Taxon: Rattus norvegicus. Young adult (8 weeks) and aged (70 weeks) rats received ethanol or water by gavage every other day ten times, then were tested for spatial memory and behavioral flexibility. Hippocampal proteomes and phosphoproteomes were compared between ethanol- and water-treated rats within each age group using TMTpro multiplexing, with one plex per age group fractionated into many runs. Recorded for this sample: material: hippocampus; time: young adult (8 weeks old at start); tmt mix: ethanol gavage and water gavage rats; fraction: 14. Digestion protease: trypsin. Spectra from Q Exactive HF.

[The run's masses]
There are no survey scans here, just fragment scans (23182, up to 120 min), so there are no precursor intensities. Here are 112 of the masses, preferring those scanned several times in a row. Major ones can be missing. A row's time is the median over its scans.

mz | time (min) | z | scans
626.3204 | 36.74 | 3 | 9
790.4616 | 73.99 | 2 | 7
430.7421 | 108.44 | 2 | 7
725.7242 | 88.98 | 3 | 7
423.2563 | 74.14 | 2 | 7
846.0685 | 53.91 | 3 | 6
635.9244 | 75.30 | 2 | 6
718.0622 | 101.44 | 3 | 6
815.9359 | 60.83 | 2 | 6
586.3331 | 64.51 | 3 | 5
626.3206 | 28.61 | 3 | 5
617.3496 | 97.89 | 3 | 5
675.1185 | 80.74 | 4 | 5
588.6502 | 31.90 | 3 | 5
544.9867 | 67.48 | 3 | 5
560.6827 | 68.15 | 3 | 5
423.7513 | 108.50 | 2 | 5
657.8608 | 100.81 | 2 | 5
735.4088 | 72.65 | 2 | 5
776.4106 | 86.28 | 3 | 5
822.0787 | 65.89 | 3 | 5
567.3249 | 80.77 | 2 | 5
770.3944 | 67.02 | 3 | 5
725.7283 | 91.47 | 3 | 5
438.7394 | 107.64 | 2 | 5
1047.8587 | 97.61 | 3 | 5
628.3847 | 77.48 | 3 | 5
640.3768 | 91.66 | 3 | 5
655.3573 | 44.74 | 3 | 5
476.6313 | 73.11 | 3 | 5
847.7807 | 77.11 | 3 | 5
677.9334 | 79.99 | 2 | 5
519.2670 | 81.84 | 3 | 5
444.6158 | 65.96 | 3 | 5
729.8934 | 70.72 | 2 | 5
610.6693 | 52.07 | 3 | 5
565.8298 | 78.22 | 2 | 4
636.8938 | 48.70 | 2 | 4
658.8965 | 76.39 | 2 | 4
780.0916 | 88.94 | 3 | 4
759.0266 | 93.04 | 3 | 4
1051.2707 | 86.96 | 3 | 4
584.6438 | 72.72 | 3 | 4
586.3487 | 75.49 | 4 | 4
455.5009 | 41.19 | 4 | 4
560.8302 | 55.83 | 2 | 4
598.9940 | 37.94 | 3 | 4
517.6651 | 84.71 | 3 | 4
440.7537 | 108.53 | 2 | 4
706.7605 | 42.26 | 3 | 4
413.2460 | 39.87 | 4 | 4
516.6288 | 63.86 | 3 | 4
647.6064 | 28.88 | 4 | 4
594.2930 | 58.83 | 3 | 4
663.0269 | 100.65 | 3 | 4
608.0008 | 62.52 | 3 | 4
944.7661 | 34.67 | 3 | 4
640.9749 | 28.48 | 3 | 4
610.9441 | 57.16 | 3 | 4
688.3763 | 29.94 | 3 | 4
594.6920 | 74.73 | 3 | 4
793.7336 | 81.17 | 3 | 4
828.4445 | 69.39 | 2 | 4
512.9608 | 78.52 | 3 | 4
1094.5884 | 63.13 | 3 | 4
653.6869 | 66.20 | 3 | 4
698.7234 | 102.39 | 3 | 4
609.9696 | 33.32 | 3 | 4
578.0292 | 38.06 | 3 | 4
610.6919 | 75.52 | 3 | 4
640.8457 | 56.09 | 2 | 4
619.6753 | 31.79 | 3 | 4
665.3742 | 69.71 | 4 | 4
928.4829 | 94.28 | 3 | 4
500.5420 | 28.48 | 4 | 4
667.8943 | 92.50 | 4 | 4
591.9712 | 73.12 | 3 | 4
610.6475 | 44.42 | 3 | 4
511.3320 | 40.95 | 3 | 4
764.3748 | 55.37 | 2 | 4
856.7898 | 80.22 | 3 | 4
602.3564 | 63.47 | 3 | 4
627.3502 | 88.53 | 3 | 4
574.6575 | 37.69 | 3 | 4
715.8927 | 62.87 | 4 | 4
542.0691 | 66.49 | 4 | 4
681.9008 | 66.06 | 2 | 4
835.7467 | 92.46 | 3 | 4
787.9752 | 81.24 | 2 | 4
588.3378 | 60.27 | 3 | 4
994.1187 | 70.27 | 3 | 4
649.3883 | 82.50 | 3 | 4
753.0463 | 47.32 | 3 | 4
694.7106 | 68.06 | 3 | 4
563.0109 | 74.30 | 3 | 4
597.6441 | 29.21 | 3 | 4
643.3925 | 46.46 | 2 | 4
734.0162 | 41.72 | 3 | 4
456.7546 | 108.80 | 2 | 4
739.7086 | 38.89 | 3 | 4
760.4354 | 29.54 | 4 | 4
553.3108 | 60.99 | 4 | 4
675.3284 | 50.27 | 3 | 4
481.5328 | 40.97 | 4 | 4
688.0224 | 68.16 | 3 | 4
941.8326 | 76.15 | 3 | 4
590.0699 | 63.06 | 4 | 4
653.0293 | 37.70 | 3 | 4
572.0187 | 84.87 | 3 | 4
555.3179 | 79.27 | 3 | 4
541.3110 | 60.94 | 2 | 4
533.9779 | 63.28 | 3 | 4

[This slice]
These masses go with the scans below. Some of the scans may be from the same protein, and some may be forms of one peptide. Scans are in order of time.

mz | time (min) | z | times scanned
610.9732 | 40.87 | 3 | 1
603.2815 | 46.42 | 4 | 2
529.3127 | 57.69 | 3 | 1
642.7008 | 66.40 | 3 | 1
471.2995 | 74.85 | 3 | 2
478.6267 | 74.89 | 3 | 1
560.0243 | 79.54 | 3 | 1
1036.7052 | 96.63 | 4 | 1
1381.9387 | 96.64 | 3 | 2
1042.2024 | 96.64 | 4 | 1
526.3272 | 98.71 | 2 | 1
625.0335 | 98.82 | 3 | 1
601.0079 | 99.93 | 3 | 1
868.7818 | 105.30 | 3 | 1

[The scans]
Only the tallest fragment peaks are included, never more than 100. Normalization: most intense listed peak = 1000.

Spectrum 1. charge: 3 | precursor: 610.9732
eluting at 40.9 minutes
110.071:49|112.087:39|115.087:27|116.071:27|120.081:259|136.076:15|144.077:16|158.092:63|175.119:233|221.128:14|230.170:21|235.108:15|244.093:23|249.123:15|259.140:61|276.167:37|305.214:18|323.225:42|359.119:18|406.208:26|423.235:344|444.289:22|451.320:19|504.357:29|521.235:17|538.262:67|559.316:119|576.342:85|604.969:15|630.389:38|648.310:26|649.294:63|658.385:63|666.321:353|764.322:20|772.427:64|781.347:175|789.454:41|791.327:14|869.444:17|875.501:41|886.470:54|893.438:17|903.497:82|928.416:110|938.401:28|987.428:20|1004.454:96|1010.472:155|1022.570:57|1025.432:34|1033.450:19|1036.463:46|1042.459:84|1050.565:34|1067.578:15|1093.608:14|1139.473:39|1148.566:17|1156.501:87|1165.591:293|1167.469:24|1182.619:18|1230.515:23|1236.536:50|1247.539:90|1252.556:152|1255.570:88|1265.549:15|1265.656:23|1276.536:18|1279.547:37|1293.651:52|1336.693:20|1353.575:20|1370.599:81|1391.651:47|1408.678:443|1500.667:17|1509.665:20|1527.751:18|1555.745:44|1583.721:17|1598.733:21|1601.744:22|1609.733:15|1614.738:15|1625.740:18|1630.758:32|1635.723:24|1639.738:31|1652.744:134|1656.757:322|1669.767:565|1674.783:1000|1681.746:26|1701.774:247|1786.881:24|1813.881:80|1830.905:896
First choice: (+304.21)-RDVNNFDQDFTR
Confidence: high
Protein: Protein kinase C epsilon type (Prkce, P09216)
Ion assignments:
ion	m/z
y1	175.119
y2	276.167
y3	423.235
y4	538.262
y5	666.321
y6	781.347
y7	928.416
y8	1042.459
y9	1156.501
y10	1255.570
y11	1370.599
b2	576.342
b4	789.454
b5	903.497
b6	1050.565
b7	1165.591
b8	1293.651
b9	1408.678
b10	1555.745
y1-NH3	158.092
y2-NH3	259.140
y3-NH3	406.208
y4-NH3	521.235
y5-H2O	648.310
y5-NH3	649.294
y6-NH3	764.322
y8-NH3	1025.432
y9-NH3	1139.473
y11-NH3	1353.575
b2-NH3	559.316
b3-NH3	658.385
b4-NH3	772.427
b5-NH3	886.470
b7-NH3	1148.566
b9-NH3	1391.651
a5	875.501
a6	1022.570
a8	1265.656
a10	1527.751
prec-H2O(3+)	604.969
prec	1830.905
int FT-CO	221.128
int DQ	244.093
int FT	249.123
int DQD	359.119
Imm-R-NH3	112.087
Imm-F	120.081
cleaved tag	305.214

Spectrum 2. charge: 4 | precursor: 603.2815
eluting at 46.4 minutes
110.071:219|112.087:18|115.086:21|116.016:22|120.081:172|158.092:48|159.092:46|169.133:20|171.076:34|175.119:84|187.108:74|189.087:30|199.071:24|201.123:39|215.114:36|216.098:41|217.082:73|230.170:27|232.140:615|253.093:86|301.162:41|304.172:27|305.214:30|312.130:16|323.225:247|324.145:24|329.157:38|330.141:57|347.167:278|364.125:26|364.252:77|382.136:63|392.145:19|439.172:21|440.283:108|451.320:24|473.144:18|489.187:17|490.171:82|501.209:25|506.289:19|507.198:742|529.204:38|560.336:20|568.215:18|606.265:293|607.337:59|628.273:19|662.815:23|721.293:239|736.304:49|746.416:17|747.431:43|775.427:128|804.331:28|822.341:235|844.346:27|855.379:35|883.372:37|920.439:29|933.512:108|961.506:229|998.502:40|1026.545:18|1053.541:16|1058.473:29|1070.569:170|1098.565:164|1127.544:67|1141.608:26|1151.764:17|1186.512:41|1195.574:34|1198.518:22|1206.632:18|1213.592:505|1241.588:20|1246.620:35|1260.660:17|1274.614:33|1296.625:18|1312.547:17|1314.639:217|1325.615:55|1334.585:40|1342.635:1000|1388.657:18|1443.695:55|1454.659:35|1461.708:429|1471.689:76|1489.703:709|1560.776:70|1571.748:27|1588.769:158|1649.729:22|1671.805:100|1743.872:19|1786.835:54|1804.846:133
First choice: (+304.21)-TNSPAWHDEFVTDVC(+57.02)N(+0.98)GR
Confidence: high
Protein: Protein kinase C epsilon type (Prkce, P09216)
Ion assignments:
ion	m/z
y1	175.119
y2	232.140
y3	347.167
y4	507.198
y5	606.265
y6	721.293
y7	822.341
y11	1312.547
b3	607.337
b5	775.427
b6	961.506
b7	1098.565
b8	1213.592
b9	1342.635
b10	1489.703
b11	1588.769
b13	1804.846
y1-NH3	158.092
y2-NH3	215.114
y3-H2O	329.157
y3-NH3	330.141
y4-H2O	489.187
y4-NH3	490.171
y7-H2O	804.331
b8-H2O	1195.574
b9-NH3	1325.615
b9-H2O(2+)	662.815
b10-H2O	1471.689
b11-NH3	1571.748
b12-H2O	1671.805
b13-H2O	1786.835
a5	747.431
a6	933.512
a7	1070.569
a9	1314.639
a10	1461.708
a11	1560.776
int TD-CO	189.087
int TD-H2O	199.071
int VT	201.123
int TD	217.082
int HD	253.093
int WH	324.145
int HDE-H2O	364.125
int HDE	382.136
int DEF	392.145
int WHD	439.172
int HDEF	529.204
int WHDE	568.215
int PAWHDE	736.304
Imm-H	110.071
Imm-R-NH3	112.087
Imm-F	120.081
Imm-W	159.092
cleaved tag	305.214

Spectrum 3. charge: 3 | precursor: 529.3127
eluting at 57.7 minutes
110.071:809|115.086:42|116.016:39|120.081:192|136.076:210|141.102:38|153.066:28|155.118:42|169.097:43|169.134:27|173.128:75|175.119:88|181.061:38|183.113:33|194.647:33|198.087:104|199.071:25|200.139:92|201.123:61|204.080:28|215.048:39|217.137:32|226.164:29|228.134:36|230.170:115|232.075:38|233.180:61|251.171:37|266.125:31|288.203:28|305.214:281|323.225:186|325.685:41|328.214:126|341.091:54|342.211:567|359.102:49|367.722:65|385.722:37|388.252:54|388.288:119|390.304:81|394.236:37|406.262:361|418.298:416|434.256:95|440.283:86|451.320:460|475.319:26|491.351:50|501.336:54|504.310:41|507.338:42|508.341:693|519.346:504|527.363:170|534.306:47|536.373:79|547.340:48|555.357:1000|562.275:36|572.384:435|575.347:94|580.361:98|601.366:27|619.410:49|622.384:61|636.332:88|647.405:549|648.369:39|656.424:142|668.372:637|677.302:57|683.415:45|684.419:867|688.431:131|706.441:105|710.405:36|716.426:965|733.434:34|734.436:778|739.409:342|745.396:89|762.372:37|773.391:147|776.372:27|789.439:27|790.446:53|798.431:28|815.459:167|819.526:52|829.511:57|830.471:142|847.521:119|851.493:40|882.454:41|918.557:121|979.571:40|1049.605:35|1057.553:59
First choice: (+304.21)-TLQSLAC(+57.02)GK(+304.21)
Confidence: high
Protein: Cullin-4B (Cul4b, A6JMK5)
Ion assignments:
ion	m/z
y1	451.320
y1(2+)	226.164
y2	508.341
y3	668.372
y4	739.409
b1	406.262
b2	519.346
b3	647.405
b4	734.436
b5	847.521
b6	918.557
b2-H2O	501.336
b4-H2O	716.426
b5-H2O	829.511
a2	491.351
a3	619.410
a4	706.441
a5	819.526
cleaved tag	305.214

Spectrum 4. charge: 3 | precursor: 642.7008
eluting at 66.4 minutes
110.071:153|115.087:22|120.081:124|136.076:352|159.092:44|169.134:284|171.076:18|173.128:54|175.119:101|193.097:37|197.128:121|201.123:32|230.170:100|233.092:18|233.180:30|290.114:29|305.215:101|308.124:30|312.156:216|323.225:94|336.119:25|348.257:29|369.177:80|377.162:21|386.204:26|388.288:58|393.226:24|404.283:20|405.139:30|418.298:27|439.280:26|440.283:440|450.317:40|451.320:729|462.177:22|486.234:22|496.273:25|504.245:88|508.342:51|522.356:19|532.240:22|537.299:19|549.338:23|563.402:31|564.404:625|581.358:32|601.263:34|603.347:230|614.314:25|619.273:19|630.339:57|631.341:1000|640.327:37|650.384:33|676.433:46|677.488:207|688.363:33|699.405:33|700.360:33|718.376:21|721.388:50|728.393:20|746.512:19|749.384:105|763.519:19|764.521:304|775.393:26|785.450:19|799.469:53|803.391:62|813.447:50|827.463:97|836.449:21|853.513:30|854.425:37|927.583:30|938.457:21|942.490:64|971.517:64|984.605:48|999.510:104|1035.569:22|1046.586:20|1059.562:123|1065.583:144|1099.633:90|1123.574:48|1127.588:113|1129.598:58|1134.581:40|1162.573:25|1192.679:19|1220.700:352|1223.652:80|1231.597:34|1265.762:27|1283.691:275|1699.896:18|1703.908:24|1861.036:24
First choice: (+304.21)-YYPVDGYSLLK(+304.21)
Confidence: high
Protein: Isoform 3 of Ankyrin repeat and sterile alpha motif domain-containing protein 1B (Anks1b, P0C6S7-3) (or a close relative)
Ion assignments:
ion	m/z
y1	451.320
y2	564.404
y3	677.488
y4	764.521
y5	927.583
y6	984.605
y7	1099.633
b2	631.341
b3	728.393
b4	827.463
b5	942.490
b6	999.510
b7	1162.573
y4-H2O	746.512
b8-H2O	1231.597
a1	440.283
a2	603.347
a4	799.469
a6	971.517
a7	1134.581
int PV-CO	169.134
int SL-CO	173.128
int PV	197.128
int SL	201.123
int GYS-H2O	290.114
int GYS	308.124
int PVD	312.156
int DGY	336.119
int PVDG	369.177
int PVDGY	532.240
int PVDGYS	619.273
Imm-Y	136.076
cleaved tag	305.215

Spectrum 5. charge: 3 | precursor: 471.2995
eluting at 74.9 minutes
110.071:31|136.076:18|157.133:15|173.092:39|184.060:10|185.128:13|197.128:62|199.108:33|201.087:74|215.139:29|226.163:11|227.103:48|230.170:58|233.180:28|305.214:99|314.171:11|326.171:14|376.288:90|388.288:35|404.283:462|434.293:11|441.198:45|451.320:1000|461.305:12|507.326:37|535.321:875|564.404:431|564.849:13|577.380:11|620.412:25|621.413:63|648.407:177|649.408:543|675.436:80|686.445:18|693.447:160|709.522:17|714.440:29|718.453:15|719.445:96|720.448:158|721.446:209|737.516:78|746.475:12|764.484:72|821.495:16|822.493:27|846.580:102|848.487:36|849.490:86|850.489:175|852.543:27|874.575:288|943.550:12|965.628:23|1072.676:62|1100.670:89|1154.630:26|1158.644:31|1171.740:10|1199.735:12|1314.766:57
First choice: (+304.21)-VMLAELK(+304.21)
Confidence: high
Protein: Protein kinase C epsilon type (Prkce, P09216)
Ion assignments:
ion	m/z
y1	451.320
y1(2+)	226.163
y2	564.404
y3	693.447
y4	764.484
b1	404.283
b2	535.321
b3	648.407
b4	719.445
b5	848.487
y1-NH3	434.293
y3-H2O	675.436
y4-H2O	746.475
a1	376.288
a2	507.326
a3	620.412
int LA-CO	157.133
int AE-CO	173.092
int LA	185.128
int AE	201.087
int LAE	314.171
cleaved tag	305.214

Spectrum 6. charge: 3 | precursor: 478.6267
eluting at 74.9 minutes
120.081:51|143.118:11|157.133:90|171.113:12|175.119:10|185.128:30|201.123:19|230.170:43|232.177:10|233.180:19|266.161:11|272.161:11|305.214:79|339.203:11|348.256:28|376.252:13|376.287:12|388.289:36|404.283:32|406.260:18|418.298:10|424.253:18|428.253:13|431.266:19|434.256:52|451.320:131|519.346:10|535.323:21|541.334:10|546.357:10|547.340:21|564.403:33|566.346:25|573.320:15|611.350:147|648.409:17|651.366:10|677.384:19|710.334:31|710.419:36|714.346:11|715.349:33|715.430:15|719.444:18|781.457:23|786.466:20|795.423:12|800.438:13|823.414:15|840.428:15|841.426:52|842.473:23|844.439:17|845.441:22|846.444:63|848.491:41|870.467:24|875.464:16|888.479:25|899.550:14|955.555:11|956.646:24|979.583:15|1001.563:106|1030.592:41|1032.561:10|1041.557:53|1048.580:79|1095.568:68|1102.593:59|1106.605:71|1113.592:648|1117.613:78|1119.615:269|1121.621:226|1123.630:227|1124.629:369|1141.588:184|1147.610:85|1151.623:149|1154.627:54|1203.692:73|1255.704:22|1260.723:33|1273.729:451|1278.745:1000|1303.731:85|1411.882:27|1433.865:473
First choice: (+304.21)-VMLAELK(+304.21), carrying a sodium ion in place of a proton (+21.982 Da) at an undetermined site
Confidence: low
Protein: Protein kinase C epsilon type (Prkce, P09216), if the peptide is right
Ion assignments:
ion	m/z
y1	451.320
y2	564.403
y3	715.430
y4	786.466
y5	899.550
y6	1030.592
b1	404.283
b2	535.323
b3	648.409
b4	719.444
b5	870.467
a1	376.287
a5	842.473
prec	1433.865
cleaved tag	305.214

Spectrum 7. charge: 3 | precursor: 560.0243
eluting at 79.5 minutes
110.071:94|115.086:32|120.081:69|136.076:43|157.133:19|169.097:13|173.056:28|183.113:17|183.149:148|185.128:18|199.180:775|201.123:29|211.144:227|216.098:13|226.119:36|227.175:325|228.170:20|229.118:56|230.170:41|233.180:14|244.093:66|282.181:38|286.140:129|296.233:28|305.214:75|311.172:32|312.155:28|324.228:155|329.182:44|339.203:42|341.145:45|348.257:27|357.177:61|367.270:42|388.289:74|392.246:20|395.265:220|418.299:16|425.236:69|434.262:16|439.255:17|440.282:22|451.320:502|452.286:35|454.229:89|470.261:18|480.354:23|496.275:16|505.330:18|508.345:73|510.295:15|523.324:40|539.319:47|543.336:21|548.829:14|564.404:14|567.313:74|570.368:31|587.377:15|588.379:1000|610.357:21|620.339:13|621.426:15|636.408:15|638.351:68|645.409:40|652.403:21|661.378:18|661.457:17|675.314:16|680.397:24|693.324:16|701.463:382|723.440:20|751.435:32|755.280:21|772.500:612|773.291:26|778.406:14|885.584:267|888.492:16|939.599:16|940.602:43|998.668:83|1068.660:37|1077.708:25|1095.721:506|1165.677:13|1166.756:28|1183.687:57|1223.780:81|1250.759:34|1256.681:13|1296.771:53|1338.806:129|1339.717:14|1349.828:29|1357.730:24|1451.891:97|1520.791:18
First choice: LLLDGAPLIAIHK(+304.21)
Confidence: high
Protein: Haloacid dehalogenase-like hydrolase domain-containing protein 2 (Hdhd2, Q6AYR6)
Ion assignments:
ion	m/z
y1	451.320
y2	588.379
y3	701.463
y4	772.500
y5	885.584
y6	998.668
y7	1095.721
y8	1166.756
y9	1223.780
y10	1338.806
y11	1451.891
b2	227.175
b7	680.397
y2-H2O	570.368
a2	199.180
a7	652.403
int IA-CO	157.133
int AP	169.097
int DG	173.056
int PL-CO	183.149
int IA	185.128
int LD-CO	201.123
int PL	211.144
int GAP	226.119
int LD	229.118
int DGA	244.093
int APL	282.181
int LDG	286.140
int PLI	324.228
int GAPL	339.203
int DGAP	341.145
int LDGA	357.177
int APLI	395.265
int PLIAI	508.345
int PLIAIH	645.409
Imm-H	110.071
cleaved tag	305.214

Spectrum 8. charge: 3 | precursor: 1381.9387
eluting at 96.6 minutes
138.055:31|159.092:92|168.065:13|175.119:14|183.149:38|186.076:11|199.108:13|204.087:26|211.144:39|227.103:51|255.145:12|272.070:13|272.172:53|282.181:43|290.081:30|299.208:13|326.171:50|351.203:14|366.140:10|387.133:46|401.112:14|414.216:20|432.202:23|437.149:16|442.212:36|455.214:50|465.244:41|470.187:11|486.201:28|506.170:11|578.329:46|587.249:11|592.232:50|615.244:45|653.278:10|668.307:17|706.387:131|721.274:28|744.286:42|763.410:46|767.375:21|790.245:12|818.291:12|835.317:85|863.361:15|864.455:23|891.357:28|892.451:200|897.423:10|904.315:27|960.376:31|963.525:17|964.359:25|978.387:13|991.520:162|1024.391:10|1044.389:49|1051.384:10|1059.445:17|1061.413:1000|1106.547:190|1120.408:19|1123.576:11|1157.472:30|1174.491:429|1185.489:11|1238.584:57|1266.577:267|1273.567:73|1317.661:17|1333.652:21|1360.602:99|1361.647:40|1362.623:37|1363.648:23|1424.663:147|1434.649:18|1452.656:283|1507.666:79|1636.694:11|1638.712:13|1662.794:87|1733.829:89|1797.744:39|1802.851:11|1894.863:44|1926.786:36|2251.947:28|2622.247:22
First choice: (+304.21)-C(+57.02)LQGEVDC(+57.02)WPLAC(+57.02)PEVEC(+57.02)EFSVLPENEC(+57.02)C(+57.02)PR
Confidence: high
Protein: Protein kinase C-binding protein NELL2 (Nell2, Q62918)
Ion assignments:
ion	m/z
y1	175.119
y2	272.172
y3	432.202
y4	592.232
y5	721.274
y6	835.317
y7	964.359
y8	1061.413
y9	1174.491
y10	1273.567
y11	1360.602
y12	1507.666
y13	1636.694
b1	465.244
b2	578.329
b3	706.387
b4	763.410
b5	892.451
b6	991.520
b7	1106.547
b8	1266.577
b9	1452.656
b11	1662.794
b12	1733.829
y2-NH3	255.145
y6-NH3	818.291
y8-NH3	1044.389
y9-NH3	1157.472
b9-H2O	1434.649
a5	864.455
a6	963.525
a8	1238.584
a9	1424.663
int PL-CO	183.149
int PE-CO	199.108
int PL	211.144
int PE	227.103
int EC(+57.02)-H2O	272.070
int PLA	282.181
int EC(+57.02)	290.081
int PEV	326.171
int C(+57.02)PE	387.133
int C(+57.02)EF	437.149
int PLAC(+57.02)	442.212
int PEVE	455.214
int PENE	470.187
int C(+57.02)PEV	486.201
int PEVEC(+57.02)	615.244
int PLAC(+57.02)PE	668.307
int PEVEC(+57.02)E	744.286
int PENEC(+57.02)C(+57.02)	790.245
Imm-W	159.092

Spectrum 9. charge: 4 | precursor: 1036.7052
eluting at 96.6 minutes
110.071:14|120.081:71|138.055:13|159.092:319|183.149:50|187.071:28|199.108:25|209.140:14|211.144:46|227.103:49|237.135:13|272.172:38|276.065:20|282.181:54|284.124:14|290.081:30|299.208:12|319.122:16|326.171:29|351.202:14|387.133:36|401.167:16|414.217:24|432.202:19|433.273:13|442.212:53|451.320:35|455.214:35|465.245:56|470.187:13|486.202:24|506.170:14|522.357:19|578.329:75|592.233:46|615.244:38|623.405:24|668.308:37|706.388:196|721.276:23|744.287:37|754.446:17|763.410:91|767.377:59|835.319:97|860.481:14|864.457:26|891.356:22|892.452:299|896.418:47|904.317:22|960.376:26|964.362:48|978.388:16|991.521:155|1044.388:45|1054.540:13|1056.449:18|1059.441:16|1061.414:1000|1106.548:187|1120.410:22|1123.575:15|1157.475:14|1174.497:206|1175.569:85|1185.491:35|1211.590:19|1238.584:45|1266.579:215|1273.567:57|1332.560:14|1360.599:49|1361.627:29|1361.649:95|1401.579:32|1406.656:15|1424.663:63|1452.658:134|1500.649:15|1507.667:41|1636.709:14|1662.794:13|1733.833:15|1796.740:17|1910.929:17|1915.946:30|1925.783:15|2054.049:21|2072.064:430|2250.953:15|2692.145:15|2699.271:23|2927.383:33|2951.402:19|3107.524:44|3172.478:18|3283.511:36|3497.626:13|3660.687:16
The same neutral mass as scan 8, in a different charge state and at about the same time. Shared peaks include scan 8's y6, y7, y8, y9, y10, y11, y12 and y13.
First choice: (+304.21)-C(+57.02)LQGEVDC(+57.02)WPLAC(+57.02)PEVEC(+57.02)EFSVLPENEC(+57.02)C(+57.02)PR
Confidence: high
Protein: Protein kinase C-binding protein NELL2 (Nell2, Q62918)
Ion assignments:
ion	m/z
y2	272.172
y3	432.202
y4	592.233
y5	721.276
y6	835.319
y7	964.362
y8	1061.414
y9	1174.497
y10	1273.567
y11	1360.599
y12	1507.667
y13	1636.709
y14	1796.740
y15	1925.783
y18	2250.953
y22	2692.145
b1	465.245
b2	578.329
b3	706.388
b4	763.410
b5	892.452
b6	991.521
b7	1106.548
b8	1266.579
b9	1452.658
b11	1662.794
b12	1733.833
y8-NH3	1044.388
y9-NH3	1157.475
a5	864.457
a8	1238.584
a9	1424.663
int PL-CO	183.149
int GE	187.071
int PE-CO	199.108
int PL	211.144
int PE	227.103
int DC(+57.02)	276.065
int PLA	282.181
int EC(+57.02)	290.081
int PEV	326.171
int C(+57.02)PE	387.133
int GEVD	401.167
int PLAC(+57.02)	442.212
int PEVE	455.214
int PENE	470.187
int C(+57.02)PEV	486.202
int PEVEC(+57.02)	615.244
int PLAC(+57.02)PE	668.308
int PEVEC(+57.02)E	744.287
Imm-F	120.081
Imm-W	159.092

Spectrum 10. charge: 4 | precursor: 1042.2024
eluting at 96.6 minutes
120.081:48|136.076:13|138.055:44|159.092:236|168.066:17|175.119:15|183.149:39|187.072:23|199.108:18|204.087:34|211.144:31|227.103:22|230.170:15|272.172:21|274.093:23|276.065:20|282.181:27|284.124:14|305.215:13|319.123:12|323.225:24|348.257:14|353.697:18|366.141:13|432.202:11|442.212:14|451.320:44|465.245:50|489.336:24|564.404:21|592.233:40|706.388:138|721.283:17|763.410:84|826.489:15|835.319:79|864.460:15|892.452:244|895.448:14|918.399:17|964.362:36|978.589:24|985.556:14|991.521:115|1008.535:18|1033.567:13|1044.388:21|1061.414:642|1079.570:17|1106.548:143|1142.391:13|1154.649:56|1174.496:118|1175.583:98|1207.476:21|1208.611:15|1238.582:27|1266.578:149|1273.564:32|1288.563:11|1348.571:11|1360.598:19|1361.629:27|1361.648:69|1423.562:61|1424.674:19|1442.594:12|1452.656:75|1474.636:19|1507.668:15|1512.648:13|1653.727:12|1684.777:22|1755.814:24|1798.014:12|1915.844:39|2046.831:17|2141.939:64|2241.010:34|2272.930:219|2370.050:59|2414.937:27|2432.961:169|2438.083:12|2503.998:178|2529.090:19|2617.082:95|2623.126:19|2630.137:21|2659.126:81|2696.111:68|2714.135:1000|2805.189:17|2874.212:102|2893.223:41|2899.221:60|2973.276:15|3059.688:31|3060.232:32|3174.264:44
Compared with scan 8, this peptide measures about 21.99 Da heavier. Shared peaks include scan 8's y5, y6, y7, y8, y9, y10, y11 and y12.
First choice: (+304.21)-C(+57.02)LQGEVDC(+57.02)WPLAC(+57.02)PEVEC(+57.02)EFSVLPENEC(+57.02)C(+57.02)PR plus a sodium ion in place of a proton (+21.982 Da), site not determined
Confidence: fairly high
Protein: Protein kinase C-binding protein NELL2 (Nell2, Q62918)
Ion assignments:
ion	m/z
y1	175.119
y2	272.172
y3	432.202
y4	592.233
y5	721.283
y6	835.319
y7	964.362
y8	1061.414
y9	1174.496
y10	1273.564
y11	1360.598
y12	1507.668
y16	2046.831
y18	2272.930
y19	2432.961
y20	2503.998
y21	2617.082
y22	2714.135
y24	3060.232
b1	465.245
b3	706.388
b4	763.410
b5	892.452
b6	991.521
b7	1106.548
b8	1266.578
b9	1452.656
b17	2370.050
b19	2659.126
b21	2893.223
y8-NH3	1044.388
y19-H2O	2414.937
y22-H2O	2696.111
y22-H2O(2+)	1348.571
a5	864.460
a8	1238.582
int PL-CO	183.149
int GE	187.072
int PE-CO	199.108
int PL	211.144
int PE	227.103
int DC(+57.02)	276.065
int PLA	282.181
int PLAC(+57.02)	442.212
Imm-F	120.081
Imm-W	159.092
cleaved tag	305.215

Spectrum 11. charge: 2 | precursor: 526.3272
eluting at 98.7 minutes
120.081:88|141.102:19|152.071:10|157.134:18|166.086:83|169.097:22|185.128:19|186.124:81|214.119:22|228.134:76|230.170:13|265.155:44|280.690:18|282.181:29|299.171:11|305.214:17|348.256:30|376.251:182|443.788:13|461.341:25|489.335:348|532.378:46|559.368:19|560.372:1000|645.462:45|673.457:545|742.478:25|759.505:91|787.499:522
First choice: (+304.21)-ALALNVF
Confidence: high
Protein: Lysosome-associated membrane glycoprotein 1 (Lamp1, P14562)
Ion assignments:
ion	m/z
y1	166.086
y2	265.155
b1	376.251
b2	489.335
b3	560.372
b4	673.457
b5	787.499
a1	348.256
a2	461.341
a3	532.378
a4	645.462
a5	759.505
int LA-CO	157.134
int LA	185.128
int NV-CO	186.124
int NV	214.119
int LN	228.134
int ALN	299.171
Imm-F	120.081
cleaved tag	305.214

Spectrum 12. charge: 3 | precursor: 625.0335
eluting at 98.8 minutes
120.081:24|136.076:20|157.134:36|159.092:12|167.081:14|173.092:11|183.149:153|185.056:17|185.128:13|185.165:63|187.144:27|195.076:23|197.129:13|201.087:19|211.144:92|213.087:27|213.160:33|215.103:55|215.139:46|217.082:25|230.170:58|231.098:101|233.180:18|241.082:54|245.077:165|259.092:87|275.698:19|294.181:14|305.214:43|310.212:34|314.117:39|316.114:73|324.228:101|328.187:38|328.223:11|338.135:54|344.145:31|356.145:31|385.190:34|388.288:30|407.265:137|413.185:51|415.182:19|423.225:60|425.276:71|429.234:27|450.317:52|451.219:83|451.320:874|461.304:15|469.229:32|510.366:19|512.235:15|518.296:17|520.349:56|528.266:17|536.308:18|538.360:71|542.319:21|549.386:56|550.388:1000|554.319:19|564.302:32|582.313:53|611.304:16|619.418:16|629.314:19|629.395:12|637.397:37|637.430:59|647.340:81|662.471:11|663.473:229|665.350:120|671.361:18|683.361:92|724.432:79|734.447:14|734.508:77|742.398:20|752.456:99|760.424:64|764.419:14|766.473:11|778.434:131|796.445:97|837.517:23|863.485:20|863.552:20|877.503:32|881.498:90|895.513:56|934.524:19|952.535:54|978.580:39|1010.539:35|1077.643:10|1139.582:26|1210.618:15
First choice: EEPILTLVDEAIVK(+304.21)
Confidence: high
Protein: Protein kinase C epsilon type (Prkce, P09216)
Ion assignments:
ion	m/z
y1	451.320
y2	550.388
y2(2+)	275.698
y3	663.473
y4	734.508
y5	863.552
y6	978.580
y7	1077.643
b2	259.092
b3	356.145
b4	469.229
b5	582.313
b6	683.361
b7	796.445
b8	895.513
b9	1010.539
b10	1139.582
b11	1210.618
b2-H2O	241.082
b3-H2O	338.135
b4-H2O	451.219
b5-H2O	564.302
b6-H2O	665.350
b7-H2O	778.434
b8-H2O	877.503
a2	231.098
a5	554.319
int AI-CO	157.134
int EA-CO	173.092
int PI-CO	183.149
int AI	185.128
int LV-CO	185.165
int LT-CO	187.144
int LT-H2O	197.129
int EA	201.087
int PI	211.144
int LV	213.160
int VD	215.103
int LT	215.139
int DE-CO	217.082
int DE	245.077
int ILT-H2O	310.212
int DEA	316.114
int PIL	324.228
int LVD	328.187
int ILT	328.223
int VDE	344.145
int VDEA	415.182
int PILT	425.276
int TLVD	429.234
int PILTL	538.360
int PILTLV	637.430
cleaved tag	305.214

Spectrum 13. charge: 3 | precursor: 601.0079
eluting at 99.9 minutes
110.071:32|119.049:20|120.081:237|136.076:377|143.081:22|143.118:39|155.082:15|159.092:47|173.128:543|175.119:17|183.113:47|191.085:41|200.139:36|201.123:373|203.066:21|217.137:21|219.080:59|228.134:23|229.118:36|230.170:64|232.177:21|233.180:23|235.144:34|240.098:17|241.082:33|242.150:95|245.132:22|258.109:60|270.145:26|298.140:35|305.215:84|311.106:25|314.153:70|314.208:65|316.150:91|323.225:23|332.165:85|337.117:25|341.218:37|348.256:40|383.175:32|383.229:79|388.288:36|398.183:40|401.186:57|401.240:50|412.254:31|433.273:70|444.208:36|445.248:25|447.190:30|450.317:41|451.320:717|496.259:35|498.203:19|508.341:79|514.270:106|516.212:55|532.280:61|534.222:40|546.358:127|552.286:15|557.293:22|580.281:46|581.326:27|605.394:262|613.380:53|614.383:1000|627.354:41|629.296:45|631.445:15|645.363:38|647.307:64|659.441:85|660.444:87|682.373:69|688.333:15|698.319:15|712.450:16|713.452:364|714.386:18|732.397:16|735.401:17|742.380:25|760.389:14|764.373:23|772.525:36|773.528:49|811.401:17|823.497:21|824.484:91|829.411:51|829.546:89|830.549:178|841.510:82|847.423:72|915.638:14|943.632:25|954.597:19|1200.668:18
First choice: SLLSMLSDLQVYK(+304.21)
Confidence: high
Protein: a variant or close relative of Cullin-4B (Cul4b, A6JMK5)
Ion assignments:
ion	m/z
y1	451.320
y2	614.383
y3	713.452
y4	841.510
y5	954.597
b2	201.123
b3	314.208
b4	401.240
b5	532.280
b6	645.363
b7	732.397
b8	847.423
y4-H2O	823.497
y4-NH3	824.484
y10-H2O(2+)	735.401
b2-H2O	183.113
b4-H2O	383.229
b5-H2O	514.270
b6-H2O	627.354
b7-H2O	714.386
b8-H2O	829.411
a2	173.128
int SM-CO	191.085
int QV-CO	200.139
int SD	203.066
int ML-CO	217.137
int SM	219.080
int QV	228.134
int DL	229.118
int LQ	242.150
int ML	245.132
int LSD-H2O	298.140
int LSM-H2O	314.153
int LSD	316.150
int LSM	332.165
int LQV	341.218
int SDLQ	444.208
int LLSM	445.248
int MLSD	447.190
Imm-Y	136.076
cleaved tag	305.215

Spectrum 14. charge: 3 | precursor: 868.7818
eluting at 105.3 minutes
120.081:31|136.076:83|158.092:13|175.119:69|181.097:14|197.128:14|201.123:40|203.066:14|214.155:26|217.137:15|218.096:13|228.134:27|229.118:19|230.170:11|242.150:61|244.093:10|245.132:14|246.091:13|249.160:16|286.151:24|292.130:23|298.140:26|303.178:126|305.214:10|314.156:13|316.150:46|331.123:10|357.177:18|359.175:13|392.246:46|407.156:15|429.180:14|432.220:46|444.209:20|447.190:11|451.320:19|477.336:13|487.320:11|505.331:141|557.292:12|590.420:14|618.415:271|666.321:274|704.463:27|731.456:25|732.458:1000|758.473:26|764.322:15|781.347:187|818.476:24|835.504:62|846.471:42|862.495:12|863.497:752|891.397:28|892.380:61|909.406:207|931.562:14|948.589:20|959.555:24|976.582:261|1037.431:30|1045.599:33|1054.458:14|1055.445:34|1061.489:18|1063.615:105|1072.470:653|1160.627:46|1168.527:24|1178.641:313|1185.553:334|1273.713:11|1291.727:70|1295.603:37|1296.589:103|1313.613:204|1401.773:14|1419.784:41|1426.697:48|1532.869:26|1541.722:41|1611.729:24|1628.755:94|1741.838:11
First choice: (+304.21)-SLLNMLSDLQIYQDSFEQR
Confidence: high
Protein: Cullin-4B (Cul4b, A6JMK5)
Ion assignments:
ion	m/z
y1	175.119
y2	303.178
y3	432.220
y5	666.321
y6	781.347
y7	909.406
y8	1072.470
y9	1185.553
y10	1313.613
y11	1426.697
y12	1541.722
y13	1628.755
y14	1741.838
b1	392.246
b2	505.331
b3	618.415
b4	732.458
b5	863.497
b6	976.582
b7	1063.615
b8	1178.641
b9	1291.727
b10	1419.784
b11	1532.869
y1-NH3	158.092
y2-NH3	286.151
y6-NH3	764.322
y7-H2O	891.397
y7-NH3	892.380
y8-H2O	1054.458
y8-NH3	1055.445
y9-NH3	1168.527
y10-H2O	1295.603
y10-NH3	1296.589
y13-NH3	1611.729
b2-H2O	487.320
b5-NH3	846.471
b6-NH3	959.555
b7-H2O	1045.599
b8-H2O	1160.627
b9-H2O	1273.713
b10-H2O	1401.773
a2	477.336
a3	590.420
a4	704.463
a5	835.504
a6	948.589
int LS	201.123
int SD	203.066
int LQ-CO	214.155
int ML-CO	217.137
int NM-CO	218.096
int LN	228.134
int DL	229.118
int LQ	242.150
int QD	244.093
int ML	245.132
int NM	246.091
int YQ	292.130
int LSD-H2O	298.140
int LSD	316.150
int QDS	331.123
int DLQ	357.177
int LNM	359.175
int YQD	407.156
int SDLQ	444.209
int MLSD	447.190
Imm-F	120.081
Imm-Y	136.076
cleaved tag	305.214

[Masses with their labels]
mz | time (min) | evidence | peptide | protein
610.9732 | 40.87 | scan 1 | (+304.21)-RDVNNFDQDFTR | Prkce
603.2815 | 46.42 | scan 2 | (+304.21)-TNSPAWHDEFVTDVC(+57.02)N(+0.98)GR | Prkce
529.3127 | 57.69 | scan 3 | (+304.21)-TLQSLAC(+57.02)GK(+304.21) | Cul4b
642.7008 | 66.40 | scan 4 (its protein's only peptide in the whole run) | (+304.21)-YYPVDGYSLLK(+304.21) | Anks1b (or a close relative) (rests on one peptide)
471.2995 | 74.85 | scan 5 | (+304.21)-VMLAELK(+304.21) | Prkce
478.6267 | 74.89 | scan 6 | (+304.21)-VMLAELK(+304.21) + a sodium ion in place of a proton (+21.982 Da) (site open) (only a guess) | Prkce, if the peptide is right
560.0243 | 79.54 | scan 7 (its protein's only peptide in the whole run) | LLLDGAPLIAIHK(+304.21) | Hdhd2 (rests on one peptide)
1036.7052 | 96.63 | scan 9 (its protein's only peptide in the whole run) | (+304.21)-C(+57.02)LQGEVDC(+57.02)WPLAC(+57.02)PEVEC(+57.02)EFSVLPENEC(+57.02)C(+57.02)PR | Nell2 (rests on one peptide)
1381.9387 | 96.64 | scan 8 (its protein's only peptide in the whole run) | (+304.21)-C(+57.02)LQGEVDC(+57.02)WPLAC(+57.02)PEVEC(+57.02)EFSVLPENEC(+57.02)C(+57.02)PR | Nell2 (rests on one peptide)
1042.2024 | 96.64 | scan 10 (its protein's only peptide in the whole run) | (+304.21)-C(+57.02)LQGEVDC(+57.02)WPLAC(+57.02)PEVEC(+57.02)EFSVLPENEC(+57.02)C(+57.02)PR and a sodium ion in place of a proton (+21.982 Da), position not fixed by the fragments | Nell2 (rests on one peptide)
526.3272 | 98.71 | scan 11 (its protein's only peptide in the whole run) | (+304.21)-ALALNVF | Lamp1 (rests on one peptide)
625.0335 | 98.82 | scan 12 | EEPILTLVDEAIVK(+304.21) | Prkce
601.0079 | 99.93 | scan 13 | SLLSMLSDLQVYK(+304.21) | a variant or close relative of Cul4b
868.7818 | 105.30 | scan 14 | (+304.21)-SLLNMLSDLQIYQDSFEQR | Cul4b

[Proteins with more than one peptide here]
- Scans 1, 2, 5 and 12: 4 peptides of Protein kinase C epsilon type (Prkce, P09216). These scans cover residues 60-77, 422-428 and 693-718 of its 737 residues. Scan 6 may belong here too.
- Scans 3, 13 and 14: 3 peptides of Cullin-4B (Cul4b, A6JMK5) or of its close relatives.